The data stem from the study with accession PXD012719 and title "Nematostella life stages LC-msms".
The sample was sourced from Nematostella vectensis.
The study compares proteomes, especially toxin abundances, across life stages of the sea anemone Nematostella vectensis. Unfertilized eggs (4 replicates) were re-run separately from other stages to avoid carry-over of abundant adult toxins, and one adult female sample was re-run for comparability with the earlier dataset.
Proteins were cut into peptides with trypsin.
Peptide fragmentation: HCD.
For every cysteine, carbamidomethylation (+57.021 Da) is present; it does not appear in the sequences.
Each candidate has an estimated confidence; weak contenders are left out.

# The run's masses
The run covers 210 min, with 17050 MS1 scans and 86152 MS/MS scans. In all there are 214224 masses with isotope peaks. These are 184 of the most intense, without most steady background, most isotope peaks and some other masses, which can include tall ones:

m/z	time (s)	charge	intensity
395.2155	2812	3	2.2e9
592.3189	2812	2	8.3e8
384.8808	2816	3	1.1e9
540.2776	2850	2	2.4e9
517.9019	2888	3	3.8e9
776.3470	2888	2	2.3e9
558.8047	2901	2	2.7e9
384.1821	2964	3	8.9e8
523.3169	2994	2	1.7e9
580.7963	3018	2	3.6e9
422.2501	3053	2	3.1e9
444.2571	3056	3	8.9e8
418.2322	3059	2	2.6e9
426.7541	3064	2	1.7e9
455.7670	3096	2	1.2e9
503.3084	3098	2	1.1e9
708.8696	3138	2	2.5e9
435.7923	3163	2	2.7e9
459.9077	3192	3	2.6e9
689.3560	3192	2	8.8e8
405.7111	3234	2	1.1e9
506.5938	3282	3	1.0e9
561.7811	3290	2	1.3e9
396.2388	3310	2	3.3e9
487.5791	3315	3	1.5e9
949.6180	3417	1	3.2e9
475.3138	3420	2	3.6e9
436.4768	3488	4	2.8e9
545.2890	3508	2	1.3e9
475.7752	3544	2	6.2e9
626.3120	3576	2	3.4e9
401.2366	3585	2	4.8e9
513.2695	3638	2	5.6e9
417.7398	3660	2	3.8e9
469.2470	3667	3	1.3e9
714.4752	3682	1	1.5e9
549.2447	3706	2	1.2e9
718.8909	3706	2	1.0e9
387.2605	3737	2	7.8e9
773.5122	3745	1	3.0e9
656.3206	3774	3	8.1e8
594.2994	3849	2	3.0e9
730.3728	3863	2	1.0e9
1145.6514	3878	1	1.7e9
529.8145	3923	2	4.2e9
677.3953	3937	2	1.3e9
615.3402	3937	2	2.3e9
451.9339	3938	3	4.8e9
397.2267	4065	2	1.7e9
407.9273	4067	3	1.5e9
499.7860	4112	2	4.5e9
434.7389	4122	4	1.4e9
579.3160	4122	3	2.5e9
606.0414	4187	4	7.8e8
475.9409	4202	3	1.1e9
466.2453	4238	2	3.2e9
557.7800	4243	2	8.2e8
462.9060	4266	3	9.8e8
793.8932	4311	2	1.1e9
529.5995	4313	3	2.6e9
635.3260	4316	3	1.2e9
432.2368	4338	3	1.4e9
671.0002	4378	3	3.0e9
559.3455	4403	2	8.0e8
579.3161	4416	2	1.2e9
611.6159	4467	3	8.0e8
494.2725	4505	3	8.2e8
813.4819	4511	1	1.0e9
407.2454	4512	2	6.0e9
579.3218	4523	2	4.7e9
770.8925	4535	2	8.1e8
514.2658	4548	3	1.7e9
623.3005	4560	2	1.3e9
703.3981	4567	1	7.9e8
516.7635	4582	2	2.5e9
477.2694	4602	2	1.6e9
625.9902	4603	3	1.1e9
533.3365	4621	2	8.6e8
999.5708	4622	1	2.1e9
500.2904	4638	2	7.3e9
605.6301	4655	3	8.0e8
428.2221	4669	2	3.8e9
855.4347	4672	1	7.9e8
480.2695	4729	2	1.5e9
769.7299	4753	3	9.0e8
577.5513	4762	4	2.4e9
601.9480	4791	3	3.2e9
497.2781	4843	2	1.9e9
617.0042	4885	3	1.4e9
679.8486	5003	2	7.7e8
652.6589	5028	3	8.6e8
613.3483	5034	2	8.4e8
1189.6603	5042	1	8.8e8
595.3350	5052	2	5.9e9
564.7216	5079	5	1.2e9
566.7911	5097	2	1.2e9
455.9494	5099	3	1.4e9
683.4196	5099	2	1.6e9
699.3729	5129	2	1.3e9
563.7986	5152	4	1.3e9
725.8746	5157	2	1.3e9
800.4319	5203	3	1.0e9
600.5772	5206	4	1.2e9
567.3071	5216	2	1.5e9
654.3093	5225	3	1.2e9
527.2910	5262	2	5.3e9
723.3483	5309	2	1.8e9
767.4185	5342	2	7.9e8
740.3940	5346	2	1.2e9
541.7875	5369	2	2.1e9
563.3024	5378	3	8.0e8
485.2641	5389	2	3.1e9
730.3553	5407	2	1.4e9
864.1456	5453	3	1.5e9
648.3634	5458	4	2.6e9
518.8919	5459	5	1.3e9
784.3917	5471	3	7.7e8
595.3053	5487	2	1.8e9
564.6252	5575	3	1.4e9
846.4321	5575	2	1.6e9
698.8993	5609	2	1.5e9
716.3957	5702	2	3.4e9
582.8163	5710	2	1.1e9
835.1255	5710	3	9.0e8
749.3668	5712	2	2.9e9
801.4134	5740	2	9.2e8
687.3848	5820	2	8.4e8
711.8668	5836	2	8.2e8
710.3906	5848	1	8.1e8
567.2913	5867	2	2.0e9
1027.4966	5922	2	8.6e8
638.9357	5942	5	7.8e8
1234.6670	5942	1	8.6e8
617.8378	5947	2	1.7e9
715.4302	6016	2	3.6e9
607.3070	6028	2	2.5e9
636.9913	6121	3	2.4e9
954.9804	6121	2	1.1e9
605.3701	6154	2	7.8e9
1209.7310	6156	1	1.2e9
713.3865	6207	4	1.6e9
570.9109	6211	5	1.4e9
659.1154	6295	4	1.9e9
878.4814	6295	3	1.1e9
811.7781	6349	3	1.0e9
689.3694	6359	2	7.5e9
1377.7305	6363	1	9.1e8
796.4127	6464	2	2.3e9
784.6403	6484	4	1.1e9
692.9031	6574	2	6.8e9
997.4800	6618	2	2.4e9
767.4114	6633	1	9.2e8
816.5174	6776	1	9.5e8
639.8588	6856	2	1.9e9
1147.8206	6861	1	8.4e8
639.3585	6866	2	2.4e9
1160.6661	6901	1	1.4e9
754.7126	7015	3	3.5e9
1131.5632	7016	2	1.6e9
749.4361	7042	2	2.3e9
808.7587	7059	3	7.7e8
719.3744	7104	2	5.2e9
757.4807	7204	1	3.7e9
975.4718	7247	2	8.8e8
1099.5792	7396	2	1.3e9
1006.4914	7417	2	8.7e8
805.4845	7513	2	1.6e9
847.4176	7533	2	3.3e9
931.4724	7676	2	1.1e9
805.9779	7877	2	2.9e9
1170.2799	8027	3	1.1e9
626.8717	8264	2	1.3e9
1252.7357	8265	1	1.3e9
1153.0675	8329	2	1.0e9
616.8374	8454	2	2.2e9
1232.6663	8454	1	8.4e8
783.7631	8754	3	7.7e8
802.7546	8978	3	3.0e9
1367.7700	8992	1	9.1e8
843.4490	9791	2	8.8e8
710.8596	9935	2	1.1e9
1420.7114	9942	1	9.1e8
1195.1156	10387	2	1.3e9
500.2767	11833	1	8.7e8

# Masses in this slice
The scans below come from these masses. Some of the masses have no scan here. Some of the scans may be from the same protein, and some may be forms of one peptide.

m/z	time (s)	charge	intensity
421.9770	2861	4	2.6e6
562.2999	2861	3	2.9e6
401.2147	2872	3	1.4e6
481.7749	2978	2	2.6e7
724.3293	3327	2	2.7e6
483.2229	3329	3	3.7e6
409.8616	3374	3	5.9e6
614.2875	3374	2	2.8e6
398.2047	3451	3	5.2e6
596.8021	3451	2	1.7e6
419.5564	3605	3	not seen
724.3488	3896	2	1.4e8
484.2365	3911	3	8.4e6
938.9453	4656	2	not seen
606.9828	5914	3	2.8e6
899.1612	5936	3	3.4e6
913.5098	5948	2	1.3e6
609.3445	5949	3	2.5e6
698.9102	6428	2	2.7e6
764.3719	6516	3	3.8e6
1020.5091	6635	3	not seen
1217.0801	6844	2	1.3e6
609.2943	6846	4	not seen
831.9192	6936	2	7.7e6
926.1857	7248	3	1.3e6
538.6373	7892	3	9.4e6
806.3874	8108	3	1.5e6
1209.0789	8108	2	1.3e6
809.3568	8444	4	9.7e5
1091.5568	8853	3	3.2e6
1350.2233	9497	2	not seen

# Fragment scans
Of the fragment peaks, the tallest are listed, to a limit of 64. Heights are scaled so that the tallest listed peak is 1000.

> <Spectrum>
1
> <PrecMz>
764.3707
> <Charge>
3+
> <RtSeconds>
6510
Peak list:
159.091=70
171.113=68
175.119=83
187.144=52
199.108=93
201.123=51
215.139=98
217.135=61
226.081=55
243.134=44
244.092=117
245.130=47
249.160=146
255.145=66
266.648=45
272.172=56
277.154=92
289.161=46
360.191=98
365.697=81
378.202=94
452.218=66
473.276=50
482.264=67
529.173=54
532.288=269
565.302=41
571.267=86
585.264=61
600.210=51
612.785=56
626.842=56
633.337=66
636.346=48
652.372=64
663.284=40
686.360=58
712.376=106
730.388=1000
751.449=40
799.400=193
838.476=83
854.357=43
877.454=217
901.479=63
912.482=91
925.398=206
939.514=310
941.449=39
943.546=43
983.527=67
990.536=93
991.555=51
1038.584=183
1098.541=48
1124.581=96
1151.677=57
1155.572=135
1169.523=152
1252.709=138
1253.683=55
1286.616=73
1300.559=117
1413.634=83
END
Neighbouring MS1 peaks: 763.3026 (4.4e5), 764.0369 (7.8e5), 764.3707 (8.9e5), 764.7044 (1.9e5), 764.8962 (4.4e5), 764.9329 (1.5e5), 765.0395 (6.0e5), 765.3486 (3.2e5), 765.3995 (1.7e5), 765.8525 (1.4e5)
Marked peaks: y1+ +R (175.12), y2+ +P (272.17), y4+ +PY (532.29), y4++ (266.65), y5+ +T (633.34), y6+ +P (730.39), y6++ (365.70), y7+ +F (877.45), y8+ +L (990.54), b8+ (854.36), b9+ +A (925.40), b11+ +PF (1169.52), b11++ (585.26), b12+ +M (1300.56), b13+ +L (1413.63), y2-NH3+ (255.15), y6-H2O+ (712.38), int PT-CO (171.11), int PT (199.11), int PF-CO (217.14), int DQ (244.09), int PF (245.13)
What it could be:
#1 SSADQVEHAPFMLFPTPYPR via the M+1 peak (99%)
Source protein: Glutathione synthetase (NEMVEDRAFT_v1g130991, A7STC4)

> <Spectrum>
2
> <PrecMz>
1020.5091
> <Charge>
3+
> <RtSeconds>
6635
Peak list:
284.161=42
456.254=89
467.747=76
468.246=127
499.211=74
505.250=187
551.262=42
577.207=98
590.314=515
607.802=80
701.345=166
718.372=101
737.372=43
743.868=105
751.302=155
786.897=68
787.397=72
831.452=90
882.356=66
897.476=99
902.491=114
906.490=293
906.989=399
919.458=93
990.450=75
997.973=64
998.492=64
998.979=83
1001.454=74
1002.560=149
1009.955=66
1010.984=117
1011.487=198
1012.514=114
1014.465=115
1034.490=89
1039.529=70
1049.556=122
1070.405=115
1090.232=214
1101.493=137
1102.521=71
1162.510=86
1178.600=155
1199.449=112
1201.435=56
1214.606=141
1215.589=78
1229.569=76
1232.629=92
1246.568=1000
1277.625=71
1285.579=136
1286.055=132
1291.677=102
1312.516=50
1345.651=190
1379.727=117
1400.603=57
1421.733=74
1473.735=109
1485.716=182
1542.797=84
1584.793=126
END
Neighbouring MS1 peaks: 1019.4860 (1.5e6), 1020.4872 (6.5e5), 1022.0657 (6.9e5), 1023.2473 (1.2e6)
Marked peaks: y4+ (505.25), y8+ (919.46), y9+ +D (1034.49), y11+ +PD (1246.57), y12+ +V (1345.65), y13+ +K (1473.74), y13++ (737.37), y14++ +V (786.90), b4+ (456.25), b11++ (551.26), b12+ +I (1214.61), b12++ (607.80), b15+ +VGD (1485.72), b16+ +V (1584.79), b18++ +KV (906.49), b20++ +PD (1012.51), y6-H2O+ (701.35), b18-H2O++ (897.48), y14++ iso1 (787.40), b18++ iso1 (906.99)
What it could be:
#1 ARLDGSGSVEEIVGDVKVPDDVTVDWSGR via the M+2 peak (90%)
Source protein: EGF-like domain-containing protein (NEMVEDRAFT_v1g60176, A7RXU8)

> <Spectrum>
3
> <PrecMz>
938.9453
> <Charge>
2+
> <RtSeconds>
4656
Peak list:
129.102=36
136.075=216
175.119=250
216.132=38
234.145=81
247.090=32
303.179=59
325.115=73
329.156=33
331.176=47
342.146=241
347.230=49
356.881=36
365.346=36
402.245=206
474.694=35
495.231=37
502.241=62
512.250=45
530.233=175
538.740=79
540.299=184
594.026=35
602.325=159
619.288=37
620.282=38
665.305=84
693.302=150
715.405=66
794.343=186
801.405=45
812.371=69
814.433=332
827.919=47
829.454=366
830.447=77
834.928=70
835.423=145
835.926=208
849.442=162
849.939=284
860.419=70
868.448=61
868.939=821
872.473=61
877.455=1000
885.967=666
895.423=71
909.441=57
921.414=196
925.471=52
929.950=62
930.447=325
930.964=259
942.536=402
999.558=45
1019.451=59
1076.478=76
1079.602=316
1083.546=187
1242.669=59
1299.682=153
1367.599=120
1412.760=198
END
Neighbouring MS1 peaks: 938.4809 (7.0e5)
Marked peaks: y2+ +SK (234.15), y3+ +L (347.23), y6+ +YQY (801.41), y9+ +PQG (1083.55), b5+ (530.23), b6+ +Y (693.30), b7+ +T (794.34), b9+ +PQ (1019.45), b10+ +G (1076.48), b10++ (538.74), b11++ +Y (620.28), b12+ +Q (1367.60), y1-H2O+ (129.10), y2-H2O+ (216.13), a5+ (502.24), a6+ (665.31), parent-H2O++ (929.95), parent-NH3++ (930.45), imm. Y (136.08)
What it could be:
#1 (pyro)-QPSPHYTPQGYQYLSK (99%)
Source protein: Granulins domain-containing protein (NEMVEDRAFT_v1g214367, A7SM19)

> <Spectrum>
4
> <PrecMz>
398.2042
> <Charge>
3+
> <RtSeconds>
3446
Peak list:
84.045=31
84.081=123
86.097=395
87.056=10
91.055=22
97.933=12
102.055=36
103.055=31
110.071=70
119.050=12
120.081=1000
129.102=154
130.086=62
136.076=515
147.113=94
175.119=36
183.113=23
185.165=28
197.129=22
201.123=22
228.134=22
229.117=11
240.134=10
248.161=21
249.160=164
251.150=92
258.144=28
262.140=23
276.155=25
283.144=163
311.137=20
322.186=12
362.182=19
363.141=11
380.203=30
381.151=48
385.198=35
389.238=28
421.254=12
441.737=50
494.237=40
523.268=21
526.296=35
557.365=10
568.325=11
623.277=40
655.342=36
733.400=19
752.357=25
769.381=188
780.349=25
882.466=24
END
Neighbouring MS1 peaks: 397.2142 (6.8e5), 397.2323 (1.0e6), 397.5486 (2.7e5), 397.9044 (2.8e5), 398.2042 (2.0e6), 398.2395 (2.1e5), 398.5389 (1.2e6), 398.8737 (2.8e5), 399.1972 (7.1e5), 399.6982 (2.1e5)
Marked peaks: y1+ +K (147.11), y2+ +E (276.16), y3+ +L (389.24), y4+ +H (526.30), y5+ +E (655.34), y6+ +N (769.38), y6++ (385.20), y7+ +I (882.47), y7++ (441.74), y8++ +Y (523.27), b2+ +FY (311.14), y1-H2O+ (129.10), y1-NH3+ (130.09), y2-H2O+ (258.14), y6-NH3+ (752.36), a2+ (283.14), int IN (228.13), int HL (251.15), int NEH-H2O (363.14), int NEH (381.15), int INEH (494.24), imm. E-H2O (84.05), imm. K-NH3 (84.08), imm. L/I (86.10), imm. N (87.06), imm. E (102.06), imm. H (110.07), imm. F (120.08), imm. Y (136.08)
What it could be:
#1 FYINEHLEK (99%)
Source protein: RNA-splicing ligase RtcB homolog (v1g198406, A7RKF6)

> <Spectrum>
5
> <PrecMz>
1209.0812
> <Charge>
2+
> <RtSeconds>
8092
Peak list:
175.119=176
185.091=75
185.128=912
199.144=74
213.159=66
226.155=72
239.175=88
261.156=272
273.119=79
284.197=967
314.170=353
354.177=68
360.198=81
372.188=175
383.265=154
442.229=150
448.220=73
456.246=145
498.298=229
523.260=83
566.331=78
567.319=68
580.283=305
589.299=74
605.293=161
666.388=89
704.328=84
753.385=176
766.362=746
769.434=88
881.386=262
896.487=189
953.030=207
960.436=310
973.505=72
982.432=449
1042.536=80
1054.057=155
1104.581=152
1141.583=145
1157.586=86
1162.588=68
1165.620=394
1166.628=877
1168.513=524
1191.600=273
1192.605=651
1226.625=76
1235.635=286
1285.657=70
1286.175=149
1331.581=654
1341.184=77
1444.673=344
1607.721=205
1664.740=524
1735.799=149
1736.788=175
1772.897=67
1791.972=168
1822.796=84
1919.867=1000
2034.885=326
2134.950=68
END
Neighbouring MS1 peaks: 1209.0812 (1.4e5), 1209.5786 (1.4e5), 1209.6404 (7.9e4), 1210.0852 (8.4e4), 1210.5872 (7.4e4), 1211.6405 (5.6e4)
Marked peaks: y1+ +R (175.12), y3+ +NA (360.20), y4+ +Y (523.26), y5+ +G (580.28), y6+ +W (766.36), y7+ +D (881.39), y8+ +T (982.43), y9+ +W (1168.51), y10+ +Y (1331.58), y11+ +L (1444.67), y12+ +Y (1607.72), y13+ +G (1664.74), y14+ +A (1735.80), y15+ +S (1822.80), y16+ +P (1919.87), y16++ (960.44), y17+ +D (2034.89), b2+ +AI (185.13), b3+ +V (284.20), b4+ +V (383.27), b5+ +D (498.30), b10+ (973.51), int PS (185.09), int VV (199.14), int IV (213.16), int VVD (314.17), int PSAGYL (589.30), y14+ iso1 (1736.79)
What it could be:
#1 AIVVDPSAGYLYWTDWGYNAR (99%)
Source protein: EGF-like domain-containing protein (NEMVEDRAFT_v1g60176, A7RXU8)

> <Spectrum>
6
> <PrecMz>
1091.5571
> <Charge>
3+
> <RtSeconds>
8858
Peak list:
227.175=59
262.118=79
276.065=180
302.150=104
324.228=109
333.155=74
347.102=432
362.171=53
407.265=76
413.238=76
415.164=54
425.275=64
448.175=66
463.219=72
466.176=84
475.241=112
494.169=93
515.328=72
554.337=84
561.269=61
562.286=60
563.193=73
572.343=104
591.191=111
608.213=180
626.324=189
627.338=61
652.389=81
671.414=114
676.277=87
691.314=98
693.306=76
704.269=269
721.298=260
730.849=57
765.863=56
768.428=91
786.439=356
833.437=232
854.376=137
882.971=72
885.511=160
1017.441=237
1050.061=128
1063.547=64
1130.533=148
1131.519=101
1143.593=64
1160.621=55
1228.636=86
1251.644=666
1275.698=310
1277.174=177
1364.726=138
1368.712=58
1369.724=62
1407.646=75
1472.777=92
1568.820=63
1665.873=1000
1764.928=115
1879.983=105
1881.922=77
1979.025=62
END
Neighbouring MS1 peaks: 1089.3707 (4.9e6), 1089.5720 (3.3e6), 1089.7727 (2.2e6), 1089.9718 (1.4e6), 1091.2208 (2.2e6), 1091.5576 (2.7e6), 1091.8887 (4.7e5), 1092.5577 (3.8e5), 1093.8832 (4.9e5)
Marked peaks: y3+ +WNR (475.24), y5+ +TD (691.31), y6+ +Y (854.38), y7+ +Y (1017.44), y8+ +L (1130.53), b2+ +LI (227.18), b4+ +AD (413.24)
What it could be:
#1 LIADIAPQHPFAITVFENYLYYTDWNR via the M+2 peak (80%)
#2 LIADIAPQ(deam)HPFAITVFENYLYYTDWNR via the M+1 peak (10%)
Source protein: EGF-like domain-containing protein (NEMVEDRAFT_v1g60176, A7RXU8)

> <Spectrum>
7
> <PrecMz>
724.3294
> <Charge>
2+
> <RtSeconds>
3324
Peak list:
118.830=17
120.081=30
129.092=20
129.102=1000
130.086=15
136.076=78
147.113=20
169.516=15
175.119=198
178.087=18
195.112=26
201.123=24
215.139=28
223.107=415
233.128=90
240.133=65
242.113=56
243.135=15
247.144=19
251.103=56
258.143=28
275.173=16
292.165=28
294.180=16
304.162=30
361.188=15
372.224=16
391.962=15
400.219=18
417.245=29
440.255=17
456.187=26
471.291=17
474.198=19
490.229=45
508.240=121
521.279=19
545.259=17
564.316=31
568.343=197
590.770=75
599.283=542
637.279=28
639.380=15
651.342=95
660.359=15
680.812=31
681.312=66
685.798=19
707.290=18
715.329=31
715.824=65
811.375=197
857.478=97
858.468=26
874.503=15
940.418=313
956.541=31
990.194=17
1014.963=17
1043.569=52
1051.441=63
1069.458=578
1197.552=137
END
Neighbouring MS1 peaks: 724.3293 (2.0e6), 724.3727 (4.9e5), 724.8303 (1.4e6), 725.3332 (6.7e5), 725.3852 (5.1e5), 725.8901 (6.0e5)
Marked peaks: y1+ +R (175.12), y2+ +E (304.16), y3+ +L (417.25), y4+ +F (564.32), y5+ +S (651.34), y6+ +C (811.38), y7+ +E (940.42), y8+ +E (1069.46), y9+ +K (1197.55), y9++ (599.28), y10++ +Y (680.81), b2+ +SY (251.10), b4+ +KE (508.24), b5+ +E (637.28), y3-NH3+ (400.22), y8-H2O+ (1051.44), y9-NH3++ (590.77), b3-H2O+ (361.19), b4-H2O+ (490.23), a2+ (223.11), parent-H2O++ (715.33), parent-NH3++ (715.82), int LE-CO (215.14), int KE-H2O (240.13), int LE (243.14), int KE (258.14), int YK (292.17), imm. F (120.08), imm. Y (136.08)
What it could be:
#1 SYKEECSFLER (99%)
Source protein: RNA-splicing ligase RtcB homolog (v1g198406, A7RKF6)

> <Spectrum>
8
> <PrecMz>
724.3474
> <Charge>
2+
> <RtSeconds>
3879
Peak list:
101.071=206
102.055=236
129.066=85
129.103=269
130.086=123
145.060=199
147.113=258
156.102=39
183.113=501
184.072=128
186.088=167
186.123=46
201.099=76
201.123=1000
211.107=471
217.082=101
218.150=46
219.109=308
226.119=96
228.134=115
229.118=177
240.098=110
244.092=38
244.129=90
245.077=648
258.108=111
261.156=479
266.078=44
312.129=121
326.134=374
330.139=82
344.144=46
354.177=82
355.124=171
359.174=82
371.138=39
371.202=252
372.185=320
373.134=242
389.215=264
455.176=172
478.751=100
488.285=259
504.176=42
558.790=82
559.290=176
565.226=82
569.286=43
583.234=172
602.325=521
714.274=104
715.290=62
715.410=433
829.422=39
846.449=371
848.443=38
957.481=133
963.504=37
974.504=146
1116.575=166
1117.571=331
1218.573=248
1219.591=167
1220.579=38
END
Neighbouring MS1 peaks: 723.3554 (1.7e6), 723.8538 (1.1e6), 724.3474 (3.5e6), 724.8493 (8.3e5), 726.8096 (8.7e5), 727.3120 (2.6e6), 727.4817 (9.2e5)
Marked peaks: none
What it could be: no peptide assigned

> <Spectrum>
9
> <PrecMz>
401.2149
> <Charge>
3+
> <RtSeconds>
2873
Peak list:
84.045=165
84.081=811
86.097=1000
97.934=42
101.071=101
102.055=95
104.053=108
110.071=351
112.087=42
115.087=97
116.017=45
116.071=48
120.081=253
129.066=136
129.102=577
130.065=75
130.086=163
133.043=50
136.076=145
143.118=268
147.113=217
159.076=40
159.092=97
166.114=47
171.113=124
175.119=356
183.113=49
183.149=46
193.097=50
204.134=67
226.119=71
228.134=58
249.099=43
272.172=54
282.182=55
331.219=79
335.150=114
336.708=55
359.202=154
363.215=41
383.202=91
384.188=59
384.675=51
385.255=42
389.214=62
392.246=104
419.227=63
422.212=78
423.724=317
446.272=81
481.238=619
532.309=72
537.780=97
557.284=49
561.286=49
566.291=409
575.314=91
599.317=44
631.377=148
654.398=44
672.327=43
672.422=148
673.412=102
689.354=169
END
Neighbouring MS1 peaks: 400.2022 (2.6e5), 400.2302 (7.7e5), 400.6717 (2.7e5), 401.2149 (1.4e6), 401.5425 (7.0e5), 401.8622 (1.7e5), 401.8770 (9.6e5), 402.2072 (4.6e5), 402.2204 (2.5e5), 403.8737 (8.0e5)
Marked peaks: y1+ +K (147.11), y2+ +G (204.13), y6+ (654.40), y7++ +A (363.22), y1-H2O+ (129.10), y1-NH3+ (130.09), b7-H2O++ (384.68), a1+ (101.07), imm. Q-NH3 (84.05), imm. K-NH3 (84.08), imm. L/I (86.10), imm. H (110.07), imm. Y (136.08)
What it could be:
#1 QQGYATHIVGK (90%)
Source protein: Sulfatase N-terminal domain-containing protein (NEMVEDRAFT_v1g174400, A7SUA5)

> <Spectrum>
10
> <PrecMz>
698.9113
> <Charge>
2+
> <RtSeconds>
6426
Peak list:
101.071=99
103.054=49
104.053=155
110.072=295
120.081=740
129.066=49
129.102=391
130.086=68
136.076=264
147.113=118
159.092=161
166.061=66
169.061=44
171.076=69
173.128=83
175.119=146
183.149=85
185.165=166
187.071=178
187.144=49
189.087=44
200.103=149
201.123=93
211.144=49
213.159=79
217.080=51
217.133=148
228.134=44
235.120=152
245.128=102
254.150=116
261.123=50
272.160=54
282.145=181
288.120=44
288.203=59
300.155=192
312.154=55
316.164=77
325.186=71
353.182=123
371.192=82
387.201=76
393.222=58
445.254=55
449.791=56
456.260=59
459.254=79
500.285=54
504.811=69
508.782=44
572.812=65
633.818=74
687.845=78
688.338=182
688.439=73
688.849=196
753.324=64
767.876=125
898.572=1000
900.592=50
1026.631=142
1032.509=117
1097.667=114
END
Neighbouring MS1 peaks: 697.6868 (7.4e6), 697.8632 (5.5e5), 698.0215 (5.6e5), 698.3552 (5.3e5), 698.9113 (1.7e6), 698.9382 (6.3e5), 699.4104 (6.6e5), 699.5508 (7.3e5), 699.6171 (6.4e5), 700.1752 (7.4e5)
Marked peaks: y1+ +R (175.12), y2+ +L (288.20), y6+ (688.44), y8+ +PI (898.57), y8++ (449.79), y9+ +Q (1026.63), y10+ +A (1097.67), b2+ +EG (187.07), b3+ +I (300.16), b4+ +A (371.19), y9-H2O++ (504.81), b2-H2O+ (169.06), b3-H2O+ (282.15), b4-H2O+ (353.18), a3+ (272.16), imm. Q (101.07)
What it could be:
#1 EGIAQPISLSLLR (99%)
Source protein: Glutathione synthetase (NEMVEDRAFT_v1g130991, A7STC4)

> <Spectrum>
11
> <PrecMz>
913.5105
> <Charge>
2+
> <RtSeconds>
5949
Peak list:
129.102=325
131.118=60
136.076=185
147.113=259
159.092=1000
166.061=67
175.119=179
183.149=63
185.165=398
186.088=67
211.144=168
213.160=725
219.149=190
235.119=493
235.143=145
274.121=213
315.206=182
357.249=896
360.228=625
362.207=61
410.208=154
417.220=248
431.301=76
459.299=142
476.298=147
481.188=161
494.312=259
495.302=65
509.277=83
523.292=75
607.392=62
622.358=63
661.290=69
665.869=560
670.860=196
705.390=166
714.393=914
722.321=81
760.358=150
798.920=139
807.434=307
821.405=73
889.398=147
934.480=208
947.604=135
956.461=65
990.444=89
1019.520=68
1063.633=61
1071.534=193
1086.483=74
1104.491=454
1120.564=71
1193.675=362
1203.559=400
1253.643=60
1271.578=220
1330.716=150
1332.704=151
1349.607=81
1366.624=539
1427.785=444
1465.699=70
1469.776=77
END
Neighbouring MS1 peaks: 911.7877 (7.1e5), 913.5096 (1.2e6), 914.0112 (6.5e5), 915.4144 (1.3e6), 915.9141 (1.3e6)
Marked peaks: y1+ +K (147.11), y3+ +PL (357.25), y4+ +H (494.31), y5+ +L (607.39), y8+ +IQV (947.60), y10+ +MD (1193.68), y11+ +H (1330.72), y11++ (665.87), y12+ +P (1427.79), y12++ (714.39), y13++ +W (807.43), b2+ +VL (213.16), b9+ (1120.56), b11+ +VL (1332.70), b12+ +H (1469.78), y1-H2O+ (129.10), y4-H2O+ (476.30), y12-H2O++ (705.39), y13-NH3++ (798.92), a2+ (185.17), int PL-CO (183.15), int PL (211.14), int PH (235.12), int PHMD (481.19), imm. W (159.09)
What it could be:
#1 VLWPHMDIQVLHPLK (99%)
Source protein: EGF-like domain-containing protein (NEMVEDRAFT_v1g60176, A7RXU8)

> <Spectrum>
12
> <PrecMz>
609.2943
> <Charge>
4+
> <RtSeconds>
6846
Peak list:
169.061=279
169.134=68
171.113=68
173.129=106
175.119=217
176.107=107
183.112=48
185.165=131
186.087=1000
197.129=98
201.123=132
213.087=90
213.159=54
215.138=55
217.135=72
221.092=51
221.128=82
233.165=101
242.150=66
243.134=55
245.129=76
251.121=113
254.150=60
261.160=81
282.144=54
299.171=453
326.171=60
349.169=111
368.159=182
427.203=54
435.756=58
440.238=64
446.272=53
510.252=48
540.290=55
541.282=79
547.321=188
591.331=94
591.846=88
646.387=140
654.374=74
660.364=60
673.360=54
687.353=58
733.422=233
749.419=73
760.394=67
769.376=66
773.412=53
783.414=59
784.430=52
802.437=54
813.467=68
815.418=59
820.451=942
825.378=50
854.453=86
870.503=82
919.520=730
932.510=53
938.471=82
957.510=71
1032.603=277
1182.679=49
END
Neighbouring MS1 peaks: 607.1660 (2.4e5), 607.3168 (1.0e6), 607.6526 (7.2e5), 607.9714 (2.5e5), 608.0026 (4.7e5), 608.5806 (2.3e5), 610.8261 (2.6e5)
Marked peaks: y1+ +R (175.12), y4+ +GAH (440.24), y5+ +T (541.28), y6+ +L (654.37), y7+ +E (783.41), y8+ +A (854.45)
What it could be:
#1 IYWTDGEQNMIEVAELTGAHR via the M+1 peak (90%)
Source protein: EGF-like domain-containing protein (NEMVEDRAFT_v1g60176, A7RXU8)

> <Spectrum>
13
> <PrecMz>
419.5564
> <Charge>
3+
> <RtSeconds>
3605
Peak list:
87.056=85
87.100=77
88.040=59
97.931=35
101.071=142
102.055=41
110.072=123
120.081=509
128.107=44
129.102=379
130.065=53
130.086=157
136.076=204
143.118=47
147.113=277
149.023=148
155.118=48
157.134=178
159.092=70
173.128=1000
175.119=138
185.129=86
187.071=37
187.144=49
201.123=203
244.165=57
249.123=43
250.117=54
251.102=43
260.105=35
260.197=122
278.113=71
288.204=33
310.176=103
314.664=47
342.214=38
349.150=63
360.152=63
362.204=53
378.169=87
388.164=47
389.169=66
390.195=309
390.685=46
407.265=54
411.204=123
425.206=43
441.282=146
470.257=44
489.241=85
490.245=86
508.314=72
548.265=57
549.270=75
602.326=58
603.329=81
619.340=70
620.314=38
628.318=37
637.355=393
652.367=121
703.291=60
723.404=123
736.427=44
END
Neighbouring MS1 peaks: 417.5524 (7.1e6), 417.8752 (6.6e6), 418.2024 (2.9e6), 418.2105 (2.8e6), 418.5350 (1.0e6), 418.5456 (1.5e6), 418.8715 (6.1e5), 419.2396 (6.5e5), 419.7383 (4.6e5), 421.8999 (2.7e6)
Marked peaks: y1+ +K (147.11), y2+ +Y (310.18), y3+ +D (425.21), y5+ +DY (703.29), b5+ (441.28), y1-H2O+ (129.10), y1-NH3+ (130.09), b7-NH3+ (652.37), imm. D (88.04), imm. Y (136.08)
What it could be:
#1 KGVVGLDYDYK (99%)
Source protein: EGF-like domain-containing protein (NEMVEDRAFT_v1g60176, A7RXU8)

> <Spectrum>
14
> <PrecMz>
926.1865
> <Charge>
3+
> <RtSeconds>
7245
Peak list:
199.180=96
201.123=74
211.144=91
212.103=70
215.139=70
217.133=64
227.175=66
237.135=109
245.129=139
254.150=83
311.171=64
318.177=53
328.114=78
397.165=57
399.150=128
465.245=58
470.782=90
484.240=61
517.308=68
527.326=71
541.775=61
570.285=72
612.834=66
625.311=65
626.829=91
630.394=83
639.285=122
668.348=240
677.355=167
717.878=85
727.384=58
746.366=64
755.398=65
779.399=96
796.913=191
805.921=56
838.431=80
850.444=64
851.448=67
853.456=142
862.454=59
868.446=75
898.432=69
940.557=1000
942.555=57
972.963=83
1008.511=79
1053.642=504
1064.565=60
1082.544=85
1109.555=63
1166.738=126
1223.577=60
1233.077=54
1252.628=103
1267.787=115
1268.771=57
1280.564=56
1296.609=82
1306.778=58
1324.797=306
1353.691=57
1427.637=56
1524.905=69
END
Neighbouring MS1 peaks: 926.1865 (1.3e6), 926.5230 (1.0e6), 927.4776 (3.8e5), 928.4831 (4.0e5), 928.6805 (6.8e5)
Marked peaks: y4+ (517.31), y5+ +L (630.39), y8+ +PNV (940.56), y8++ (470.78), y9+ +L (1053.64), y9++ (527.33), y10+ +I (1166.74), y11+ +T (1267.79), y12+ +G (1324.80), y14+ +TV (1524.91), b2+ +VH (237.14), b3+ +C (397.17), b7+ (868.45), b9+ +VD (1082.54), b9++ (541.78), b10++ +G (570.29), b11++ +I (626.83), b12+ +T (1353.69), b12++ (677.36), b14++ +VG (755.40), b15++ +T (805.92), b16++ +I (862.45), y12-H2O+ (1306.78), b7-H2O+ (850.44), b12-H2O++ (668.35), b13-H2O++ (717.88), b15-H2O++ (796.91), b16-H2O++ (853.46), int IL-CO (199.18), int TV (201.12), int LP (211.14), int PN (212.10), int IT (215.14), int PF-CO (217.13), int IL (227.18), int PF (245.13), int PNV (311.17), b7-H2O+ iso1 (851.45)
What it could be:
#1 VHCKPFVVDGITVGTILPNVLTQIR (99%)
Source protein: Nudix hydrolase domain-containing protein (NEMVEDRAFT_v1g80173, A7RFF7)

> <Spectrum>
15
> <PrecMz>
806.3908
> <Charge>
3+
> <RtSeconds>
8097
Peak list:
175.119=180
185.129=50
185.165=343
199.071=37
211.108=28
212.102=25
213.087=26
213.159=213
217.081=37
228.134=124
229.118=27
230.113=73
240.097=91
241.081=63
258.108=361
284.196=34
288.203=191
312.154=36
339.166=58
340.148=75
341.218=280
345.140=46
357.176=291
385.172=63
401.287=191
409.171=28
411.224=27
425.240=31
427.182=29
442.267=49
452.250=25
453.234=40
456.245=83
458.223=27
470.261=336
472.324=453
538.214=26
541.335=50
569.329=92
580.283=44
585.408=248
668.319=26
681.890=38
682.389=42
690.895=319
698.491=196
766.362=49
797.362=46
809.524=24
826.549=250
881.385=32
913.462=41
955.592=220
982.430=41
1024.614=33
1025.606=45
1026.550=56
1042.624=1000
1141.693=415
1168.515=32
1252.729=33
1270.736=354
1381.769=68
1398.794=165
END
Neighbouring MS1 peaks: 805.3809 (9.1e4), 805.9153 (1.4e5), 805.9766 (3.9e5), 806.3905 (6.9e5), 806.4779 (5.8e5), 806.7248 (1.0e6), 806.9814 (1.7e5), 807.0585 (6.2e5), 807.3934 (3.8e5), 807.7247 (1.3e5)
Same neutral mass as scan 5, at another charge and at about the same time. The peaks in common include scan 5's b2+, b3+, y1+, y5+, y6+, y7+, y8+ and y9+.
Marked peaks: y1+ +R (175.12), y5+ (580.28), y6+ +W (766.36), y7+ +D (881.39), y8+ +T (982.43), y9+ +W (1168.52), b2+ +AI (185.13), b3+ +V (284.20)
What it could be:
#1 AIVVDPSAGYLYWTDWGYNAR (90%)
Source protein: EGF-like domain-containing protein (NEMVEDRAFT_v1g60176, A7RXU8)

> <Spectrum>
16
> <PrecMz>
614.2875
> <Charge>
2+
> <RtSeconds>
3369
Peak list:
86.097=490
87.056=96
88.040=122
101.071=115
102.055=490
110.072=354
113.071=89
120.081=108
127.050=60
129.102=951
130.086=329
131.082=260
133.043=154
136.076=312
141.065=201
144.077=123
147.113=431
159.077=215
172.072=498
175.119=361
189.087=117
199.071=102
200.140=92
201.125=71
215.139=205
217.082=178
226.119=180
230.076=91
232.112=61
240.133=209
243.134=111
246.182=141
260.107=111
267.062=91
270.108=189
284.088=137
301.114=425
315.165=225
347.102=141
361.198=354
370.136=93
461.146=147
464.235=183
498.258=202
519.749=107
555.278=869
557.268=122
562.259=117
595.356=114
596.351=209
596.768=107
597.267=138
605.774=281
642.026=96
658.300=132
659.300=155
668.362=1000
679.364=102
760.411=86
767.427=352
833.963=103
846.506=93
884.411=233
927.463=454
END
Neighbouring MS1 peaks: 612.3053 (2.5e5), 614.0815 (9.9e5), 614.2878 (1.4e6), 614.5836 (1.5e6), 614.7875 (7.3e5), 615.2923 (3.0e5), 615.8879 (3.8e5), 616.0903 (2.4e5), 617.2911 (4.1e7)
Marked peaks: y1+ +R (175.12), y2+ +W (361.20), y3+ +H (498.26), y4+ +G (555.28), y5+ +L (668.36), y6+ +V (767.43), y7+ +C (927.46), y7++ (464.24), y9++ +GE (557.27), b2+ +NG (172.07), b3+ +E (301.11), b4+ +C (461.15), y8-H2O++ (519.75), b3-NH3+ (284.09), a1+ (87.06), a2+ (144.08), parent-NH3++ (605.77), int CV-CO (232.11), int CV (260.11), int GEC (347.10), imm. L/I (86.10), imm. E (102.06), imm. H (110.07), imm. C(cam) (133.04)
What it could be:
#1 NGECVLGHWR (99%)
Source protein: EGF-like domain-containing protein (NEMVEDRAFT_v1g60176, A7RXU8)

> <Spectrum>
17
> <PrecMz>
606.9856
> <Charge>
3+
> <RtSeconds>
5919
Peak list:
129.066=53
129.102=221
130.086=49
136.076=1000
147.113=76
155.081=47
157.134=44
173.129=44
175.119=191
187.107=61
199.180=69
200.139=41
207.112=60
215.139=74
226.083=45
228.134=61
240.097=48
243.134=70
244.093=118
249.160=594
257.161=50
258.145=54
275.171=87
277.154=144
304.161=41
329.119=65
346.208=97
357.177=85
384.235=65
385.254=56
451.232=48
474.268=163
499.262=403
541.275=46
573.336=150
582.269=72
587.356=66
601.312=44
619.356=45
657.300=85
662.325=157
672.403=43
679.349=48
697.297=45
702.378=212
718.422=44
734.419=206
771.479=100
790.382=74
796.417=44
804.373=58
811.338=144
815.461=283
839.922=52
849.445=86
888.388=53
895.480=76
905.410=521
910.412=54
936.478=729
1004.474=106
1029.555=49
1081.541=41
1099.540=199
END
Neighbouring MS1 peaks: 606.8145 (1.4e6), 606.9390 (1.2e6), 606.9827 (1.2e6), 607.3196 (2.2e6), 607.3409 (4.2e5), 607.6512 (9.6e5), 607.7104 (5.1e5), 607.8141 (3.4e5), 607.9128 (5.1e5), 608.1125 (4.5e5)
Marked peaks: y1+ +K (147.11), y2+ +Q (275.17), y3+ +A (346.21), y5+ +NL (573.34), y6+ +E (702.38), y7+ +L (815.46), y9+ +DV (1029.56), b3+ +RNL (384.24), b4+ +D (499.26), b5+ +Y (662.33), b6+ +Q (790.38), b7+ +D (905.41), b8+ +V (1004.47), y1-H2O+ (129.10), y1-NH3+ (130.09), y2-H2O+ (257.16), y2-NH3+ (258.15), b7-NH3+ (888.39), parent-NH3+++ (601.31), int NL-CO (200.14), int LE-CO (215.14), int NL (228.13), int LE (243.13), int QD (244.09), int LEN (357.18), imm. Y (136.08)
What it could be:
#1 RNLDYQDVLENLAQK (99%)
Source protein: RNA-splicing ligase RtcB homolog (v1g198406, A7RKF6)

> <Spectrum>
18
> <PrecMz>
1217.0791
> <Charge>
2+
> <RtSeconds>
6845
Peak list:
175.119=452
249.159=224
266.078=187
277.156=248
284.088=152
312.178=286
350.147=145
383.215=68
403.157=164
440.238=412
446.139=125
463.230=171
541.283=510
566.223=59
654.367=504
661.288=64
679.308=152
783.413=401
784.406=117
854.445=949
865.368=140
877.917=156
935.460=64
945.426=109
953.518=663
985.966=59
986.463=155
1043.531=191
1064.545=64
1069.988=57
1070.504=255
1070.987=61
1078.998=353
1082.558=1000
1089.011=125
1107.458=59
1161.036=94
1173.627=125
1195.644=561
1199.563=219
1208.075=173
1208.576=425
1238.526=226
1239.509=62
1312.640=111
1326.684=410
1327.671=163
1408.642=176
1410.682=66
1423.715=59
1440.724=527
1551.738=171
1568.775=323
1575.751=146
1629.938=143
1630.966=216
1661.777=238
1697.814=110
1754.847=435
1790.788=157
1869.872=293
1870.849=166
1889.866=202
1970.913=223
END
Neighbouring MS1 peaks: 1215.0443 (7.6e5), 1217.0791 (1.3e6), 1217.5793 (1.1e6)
Marked peaks: y1+ +R (175.12), y2+ +H (312.18), y3+ +A (383.22), y4+ +G (440.24), y5+ +T (541.28), y6+ +L (654.37), y7+ +E (783.41), y8+ +A (854.45), y9+ +V (953.52), y10+ +E (1082.56), y11+ +I (1195.64), y12+ +M (1326.68), y13+ +N (1440.72), y14+ +Q (1568.78), y15+ +E (1697.81), y16+ +G (1754.85), y16++ (877.92), y17+ +D (1869.87), y18+ +T (1970.91), y18++ (985.97), y19++ +W (1079.00), b2+ +IY (277.16), b3+ +W (463.23), b5+ +TD (679.31), b7+ +GE (865.37), b9+ +QN (1107.46), b10+ +M (1238.53), y10-H2O+ (1064.55), y13-NH3+ (1423.72), y14-NH3+ (1551.74), y19-H2O++ (1069.99), y19-NH3++ (1070.50), b5-H2O+ (661.29), a2+ (249.16), parent-H2O++ (1208.08), parent-NH3++ (1208.58), int YW (350.15), int YWTD (566.22)
What it could be:
#1 IYWTDGEQNMIEVAELTGAHR (99%)
Source protein: EGF-like domain-containing protein (NEMVEDRAFT_v1g60176, A7RXU8)

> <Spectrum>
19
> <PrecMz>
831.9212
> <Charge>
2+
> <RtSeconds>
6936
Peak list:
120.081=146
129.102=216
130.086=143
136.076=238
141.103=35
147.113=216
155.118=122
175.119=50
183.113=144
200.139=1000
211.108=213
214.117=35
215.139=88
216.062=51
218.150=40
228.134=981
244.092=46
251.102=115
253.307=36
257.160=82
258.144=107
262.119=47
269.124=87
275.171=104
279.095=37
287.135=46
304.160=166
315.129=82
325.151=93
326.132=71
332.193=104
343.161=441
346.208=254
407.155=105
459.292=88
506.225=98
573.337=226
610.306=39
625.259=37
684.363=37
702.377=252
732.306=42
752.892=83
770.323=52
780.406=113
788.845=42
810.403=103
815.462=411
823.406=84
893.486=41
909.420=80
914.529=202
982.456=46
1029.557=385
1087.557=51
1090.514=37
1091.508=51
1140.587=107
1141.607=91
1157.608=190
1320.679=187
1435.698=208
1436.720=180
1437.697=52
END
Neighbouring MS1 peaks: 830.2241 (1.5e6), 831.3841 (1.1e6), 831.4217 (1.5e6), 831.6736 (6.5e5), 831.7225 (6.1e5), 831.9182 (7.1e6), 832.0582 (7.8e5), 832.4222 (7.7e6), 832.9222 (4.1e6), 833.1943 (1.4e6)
Compared with scan 17, the neutral mass is about 156.11 Da lighter. The peaks in common include scan 17's y1+, y2+, y3+, y5+, y6+, y7+ and y9+. Shifted by that mass: scan 17's b3+ to 228.13 (b2+ here), b4+ to 343.16 (b3+ here), b5+ to 506.23 (b4+ here).
Marked peaks: y1+ +K (147.11), y2+ +Q (275.17), y3+ +A (346.21), y4+ +L (459.29), y5+ +N (573.34), y6+ +E (702.38), y7+ +L (815.46), y8+ +V (914.53), y9+ +D (1029.56), y10+ +Q (1157.61), y11+ +Y (1320.68), y12+ +D (1435.70), b2+ +NL (228.13), b3+ +D (343.16), b4+ +Y (506.23), b9+ (1090.51), y1-H2O+ (129.10), y1-NH3+ (130.09), y2-H2O+ (257.16), y2-NH3+ (258.14), y6-H2O+ (684.36), y10-NH3+ (1140.59), b2-NH3+ (211.11), b3-H2O+ (325.15), b3-NH3+ (326.13), a2+ (200.14), parent-NH3++ (823.41), int QD (244.09), int DY-CO (251.10), int DY (279.10), int DYQ (407.16), imm. Y (136.08)
What it could be:
#1 NLDYQDVLENLAQK (99%)
Source protein: RNA-splicing ligase RtcB homolog (v1g198406, A7RKF6)

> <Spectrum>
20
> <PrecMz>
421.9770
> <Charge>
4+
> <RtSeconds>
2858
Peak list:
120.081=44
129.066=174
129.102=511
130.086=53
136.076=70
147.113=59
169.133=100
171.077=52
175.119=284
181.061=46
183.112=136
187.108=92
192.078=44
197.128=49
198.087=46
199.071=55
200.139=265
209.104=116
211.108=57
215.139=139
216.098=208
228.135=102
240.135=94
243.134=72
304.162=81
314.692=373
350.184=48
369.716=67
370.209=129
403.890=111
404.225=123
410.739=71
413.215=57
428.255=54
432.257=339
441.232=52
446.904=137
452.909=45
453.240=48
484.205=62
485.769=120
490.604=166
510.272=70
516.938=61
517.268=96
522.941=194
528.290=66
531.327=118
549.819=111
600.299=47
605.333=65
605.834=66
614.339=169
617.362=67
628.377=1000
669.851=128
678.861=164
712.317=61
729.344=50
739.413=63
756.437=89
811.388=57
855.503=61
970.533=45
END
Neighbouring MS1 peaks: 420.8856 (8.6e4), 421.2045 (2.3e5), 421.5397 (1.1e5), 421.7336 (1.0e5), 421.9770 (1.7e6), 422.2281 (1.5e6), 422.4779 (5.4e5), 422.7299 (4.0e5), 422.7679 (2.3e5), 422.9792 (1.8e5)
Marked peaks: y1+ +R (175.12), y2+ +E (304.16), y3+ +K (432.26), y4+ +V (531.33), y5+ +P (628.38), y5++ (314.69), y6+ +Q (756.44), y7+ +V (855.50), y7++ (428.26), y8+ +D (970.53), y8++ (485.77), y9++ +K (549.82), y10++ +E (614.34), y11++ +E (678.86), y11+++ (452.91), y12+++ +L (490.60), b2+ +TN (216.10), y6-NH3+ (739.41), y6-H2O++ (369.72), y6-NH3++ (370.21), y10-H2O++ (605.33), y11-H2O++ (669.85), b2-H2O+ (198.09), b2-NH3+ (199.07), int PV-CO (169.13), int PV (197.13), int NL-CO (200.14), int LE-CO (215.14), int NL (228.14), int LE (243.13), y11+++ iso1 (453.24), y10-H2O++ iso1 (605.83)
What it could be:
#1 TNLEEKDVQPVKER (99%)
Source protein: RNA-splicing ligase RtcB homolog (v1g198406, A7RKF6)

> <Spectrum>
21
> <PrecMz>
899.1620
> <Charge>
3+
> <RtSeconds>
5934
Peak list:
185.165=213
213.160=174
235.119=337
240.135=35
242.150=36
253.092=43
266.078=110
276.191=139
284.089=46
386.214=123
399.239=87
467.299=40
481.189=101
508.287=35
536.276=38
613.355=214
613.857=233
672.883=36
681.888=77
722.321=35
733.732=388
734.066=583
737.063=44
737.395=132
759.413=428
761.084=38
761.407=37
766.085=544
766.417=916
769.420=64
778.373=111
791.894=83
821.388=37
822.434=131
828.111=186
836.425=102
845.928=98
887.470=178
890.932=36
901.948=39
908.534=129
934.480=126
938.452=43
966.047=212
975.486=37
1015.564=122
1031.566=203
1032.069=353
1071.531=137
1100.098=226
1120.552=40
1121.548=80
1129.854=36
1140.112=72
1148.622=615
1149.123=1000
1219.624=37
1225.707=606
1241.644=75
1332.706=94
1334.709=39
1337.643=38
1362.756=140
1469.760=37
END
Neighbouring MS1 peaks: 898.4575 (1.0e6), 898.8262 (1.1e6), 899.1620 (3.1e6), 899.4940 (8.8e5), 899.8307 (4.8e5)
Marked peaks: y3+ +PNR (386.21), y6+ +PYL (759.41), y7+ +Q (887.47), y8+ +K (1015.56), y8++ (508.29), y10+ +PL (1225.71), y10++ (613.36), y11+ +H (1362.76), y11++ (681.89), y15++ (908.53), y16++ +D (966.05), y17++ +M (1031.57), y18++ +H (1100.10), y19++ +P (1148.62), y19+++ (766.09), y20++ +W (1241.64), y20+++ (828.11), b2+ +VL (213.16), b3+ +W (399.24), b9+ (1120.55), b10+ +V (1219.62), b11+ +L (1332.71), b12+ +H (1469.76), y19-NH3++ (1140.11), a2+ (185.17), int PLKQ (467.30), int PHMD (481.19), y10++ iso1 (613.86), y19+++ iso1 (766.42), y17++ iso1 (1032.07), b9+ iso1 (1121.55), y19++ iso1 (1149.12)
What it could be:
#1 VLWPHMDIQVLHPLKQPYLPNR via the M+1 peak (99%)
Source protein: EGF-like domain-containing protein (NEMVEDRAFT_v1g60176, A7RXU8)

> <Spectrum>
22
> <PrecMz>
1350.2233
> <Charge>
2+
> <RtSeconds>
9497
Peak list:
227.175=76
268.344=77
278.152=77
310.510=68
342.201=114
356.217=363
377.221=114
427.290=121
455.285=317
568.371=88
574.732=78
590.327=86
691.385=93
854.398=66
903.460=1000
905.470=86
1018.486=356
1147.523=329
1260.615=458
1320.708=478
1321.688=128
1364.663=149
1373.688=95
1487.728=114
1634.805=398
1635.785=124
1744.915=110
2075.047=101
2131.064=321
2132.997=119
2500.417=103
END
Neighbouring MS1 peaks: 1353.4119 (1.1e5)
Marked peaks: y2+ +MK (278.15), y3+ +V (377.22), y5+ +NV (590.33), y6+ +T (691.39), y8+ +PD (903.46), y9+ +D (1018.49), y10+ +E (1147.52), y11+ +L (1260.62), y12+ +L (1373.69), y13+ +N (1487.73), y14+ +F (1634.81), y19+ (2131.06), b2+ +IL (227.18), b3+ +E (356.22), b4+ +V (455.29), b5+ +L (568.37), a4+ (427.29), int LEV (342.20)
What it could be:
#1 ILEVLGPTQLFNLLEDPDTNVVMK via the M+1 peak (99%)
Source protein: Armadillo repeat-containing protein 8 (NEMVEDRAFT_v1g162089, A7RRY8)

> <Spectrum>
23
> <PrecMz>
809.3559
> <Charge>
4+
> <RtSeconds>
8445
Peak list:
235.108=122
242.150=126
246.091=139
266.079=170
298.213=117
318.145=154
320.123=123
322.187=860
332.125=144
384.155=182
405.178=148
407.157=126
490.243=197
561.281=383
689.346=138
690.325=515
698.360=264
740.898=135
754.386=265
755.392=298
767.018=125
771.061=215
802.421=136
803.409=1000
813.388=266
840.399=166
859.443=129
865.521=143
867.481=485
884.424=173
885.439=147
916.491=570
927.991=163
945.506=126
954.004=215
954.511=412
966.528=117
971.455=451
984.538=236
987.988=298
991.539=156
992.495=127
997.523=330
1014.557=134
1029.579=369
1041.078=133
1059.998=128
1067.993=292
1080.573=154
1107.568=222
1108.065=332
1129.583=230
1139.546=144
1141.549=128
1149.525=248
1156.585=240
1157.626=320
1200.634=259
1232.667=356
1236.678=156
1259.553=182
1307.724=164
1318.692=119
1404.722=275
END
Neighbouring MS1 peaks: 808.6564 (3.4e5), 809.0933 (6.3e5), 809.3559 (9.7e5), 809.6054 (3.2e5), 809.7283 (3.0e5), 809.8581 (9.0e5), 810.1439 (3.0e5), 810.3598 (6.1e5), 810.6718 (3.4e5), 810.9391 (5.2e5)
Marked peaks: y2+ +FR (322.19), y6+ (754.39), y7+ +L (867.48), y8+ +V (966.53), y9+ +N (1080.57), y11+ +TH (1318.69), y17++ (987.99), y18++ +C (1067.99), y19++ +Y (1149.53), y21++ +GY (1259.55), b3+ +GFD (320.12), b4+ +S (407.16), y10-NH3+ (1200.63), int YGY (384.16)
What it could be:
#1 GFDSFYGYYCGAEDHFTHNVLGFLDFR (90%)
Source protein: Sulfatase N-terminal domain-containing protein (NEMVEDRAFT_v1g174400, A7SUA5)

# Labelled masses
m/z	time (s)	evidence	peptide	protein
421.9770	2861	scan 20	TNLEEKDVQPVKER	v1g198406
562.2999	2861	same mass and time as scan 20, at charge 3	TNLEEKDVQPVKER	v1g198406
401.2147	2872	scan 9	QQGYATHIVGK	Sulfatase N-terminal domain-containing protein (A7SUA5)
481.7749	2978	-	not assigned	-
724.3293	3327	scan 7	SYKEECSFLER	v1g198406
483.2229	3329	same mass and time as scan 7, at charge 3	SYKEECSFLER	v1g198406
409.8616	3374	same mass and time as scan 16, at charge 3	NGECVLGHWR	EGF-like domain-containing protein (A7RXU8)
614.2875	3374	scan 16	NGECVLGHWR	EGF-like domain-containing protein (A7RXU8)
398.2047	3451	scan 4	FYINEHLEK	v1g198406
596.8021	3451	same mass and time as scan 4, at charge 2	FYINEHLEK	v1g198406
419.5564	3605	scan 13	KGVVGLDYDYK	EGF-like domain-containing protein (A7RXU8)
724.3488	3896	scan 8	not assigned	-
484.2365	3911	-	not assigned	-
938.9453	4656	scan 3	(pyro)-QPSPHYTPQGYQYLSK	Granulins domain-containing protein (A7SM19)
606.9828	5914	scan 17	RNLDYQDVLENLAQK	v1g198406
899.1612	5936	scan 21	VLWPHMDIQVLHPLKQPYLPNR via the M+1 peak	EGF-like domain-containing protein (A7RXU8)
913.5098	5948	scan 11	VLWPHMDIQVLHPLK	EGF-like domain-containing protein (A7RXU8)
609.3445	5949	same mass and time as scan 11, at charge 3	VLWPHMDIQVLHPLK	EGF-like domain-containing protein (A7RXU8)
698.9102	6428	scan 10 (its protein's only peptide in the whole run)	EGIAQPISLSLLR	Glutathione synthetase (A7STC4) (rests on one peptide)
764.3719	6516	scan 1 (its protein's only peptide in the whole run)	SSADQVEHAPFMLFPTPYPR via the M+1 peak	Glutathione synthetase (A7STC4) (rests on one peptide)
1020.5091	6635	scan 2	ARLDGSGSVEEIVGDVKVPDDVTVDWSGR via the M+2 peak	EGF-like domain-containing protein (A7RXU8)
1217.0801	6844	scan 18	IYWTDGEQNMIEVAELTGAHR	EGF-like domain-containing protein (A7RXU8)
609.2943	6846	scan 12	IYWTDGEQNMIEVAELTGAHR via the M+1 peak	EGF-like domain-containing protein (A7RXU8)
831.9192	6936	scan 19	NLDYQDVLENLAQK	v1g198406
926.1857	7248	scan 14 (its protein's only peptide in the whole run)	VHCKPFVVDGITVGTILPNVLTQIR	Nudix hydrolase domain-containing protein (A7RFF7) (rests on one peptide)
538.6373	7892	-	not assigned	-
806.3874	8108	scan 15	AIVVDPSAGYLYWTDWGYNAR	EGF-like domain-containing protein (A7RXU8)
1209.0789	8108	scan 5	AIVVDPSAGYLYWTDWGYNAR	EGF-like domain-containing protein (A7RXU8)
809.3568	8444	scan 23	GFDSFYGYYCGAEDHFTHNVLGFLDFR	Sulfatase N-terminal domain-containing protein (A7SUA5)
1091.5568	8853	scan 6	LIADIAPQHPFAITVFENYLYYTDWNR via the M+2 peak (uncertain)	EGF-like domain-containing protein (A7RXU8)
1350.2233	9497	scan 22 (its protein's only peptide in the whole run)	ILEVLGPTQLFNLLEDPDTNVVMK via the M+1 peak	Armadillo repeat-containing protein 8 (A7RRY8) (rests on one peptide)

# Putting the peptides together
- Scans 1 and 10: 2 peptides of Glutathione synthetase (NEMVEDRAFT_v1g130991, A7STC4). These scans cover residues 39-58 and 112-124 of its 362 residues.
- Scans 2, 5, 6, 11, 12, 13, 15, 16, 18 and 21: 8 peptides of EGF-like domain-containing protein (NEMVEDRAFT_v1g60176, A7RXU8). These scans cover residues 216-225, 436-446, 463-491, 493-513, 526-546, 604-630 and 652-673 of its 711 residues.
- Scans 4, 7, 17, 19 and 20: 5 peptides of RNA-splicing ligase RtcB homolog (v1g198406, A7RKF6). These scans cover residues 4-14, 36-44, 129-142 and 441-455 of its 505 residues.
- Scans 9 and 23: 2 peptides of Sulfatase N-terminal domain-containing protein (NEMVEDRAFT_v1g174400, A7SUA5). These scans cover residues 115-125 and 141-167 of its 488 residues.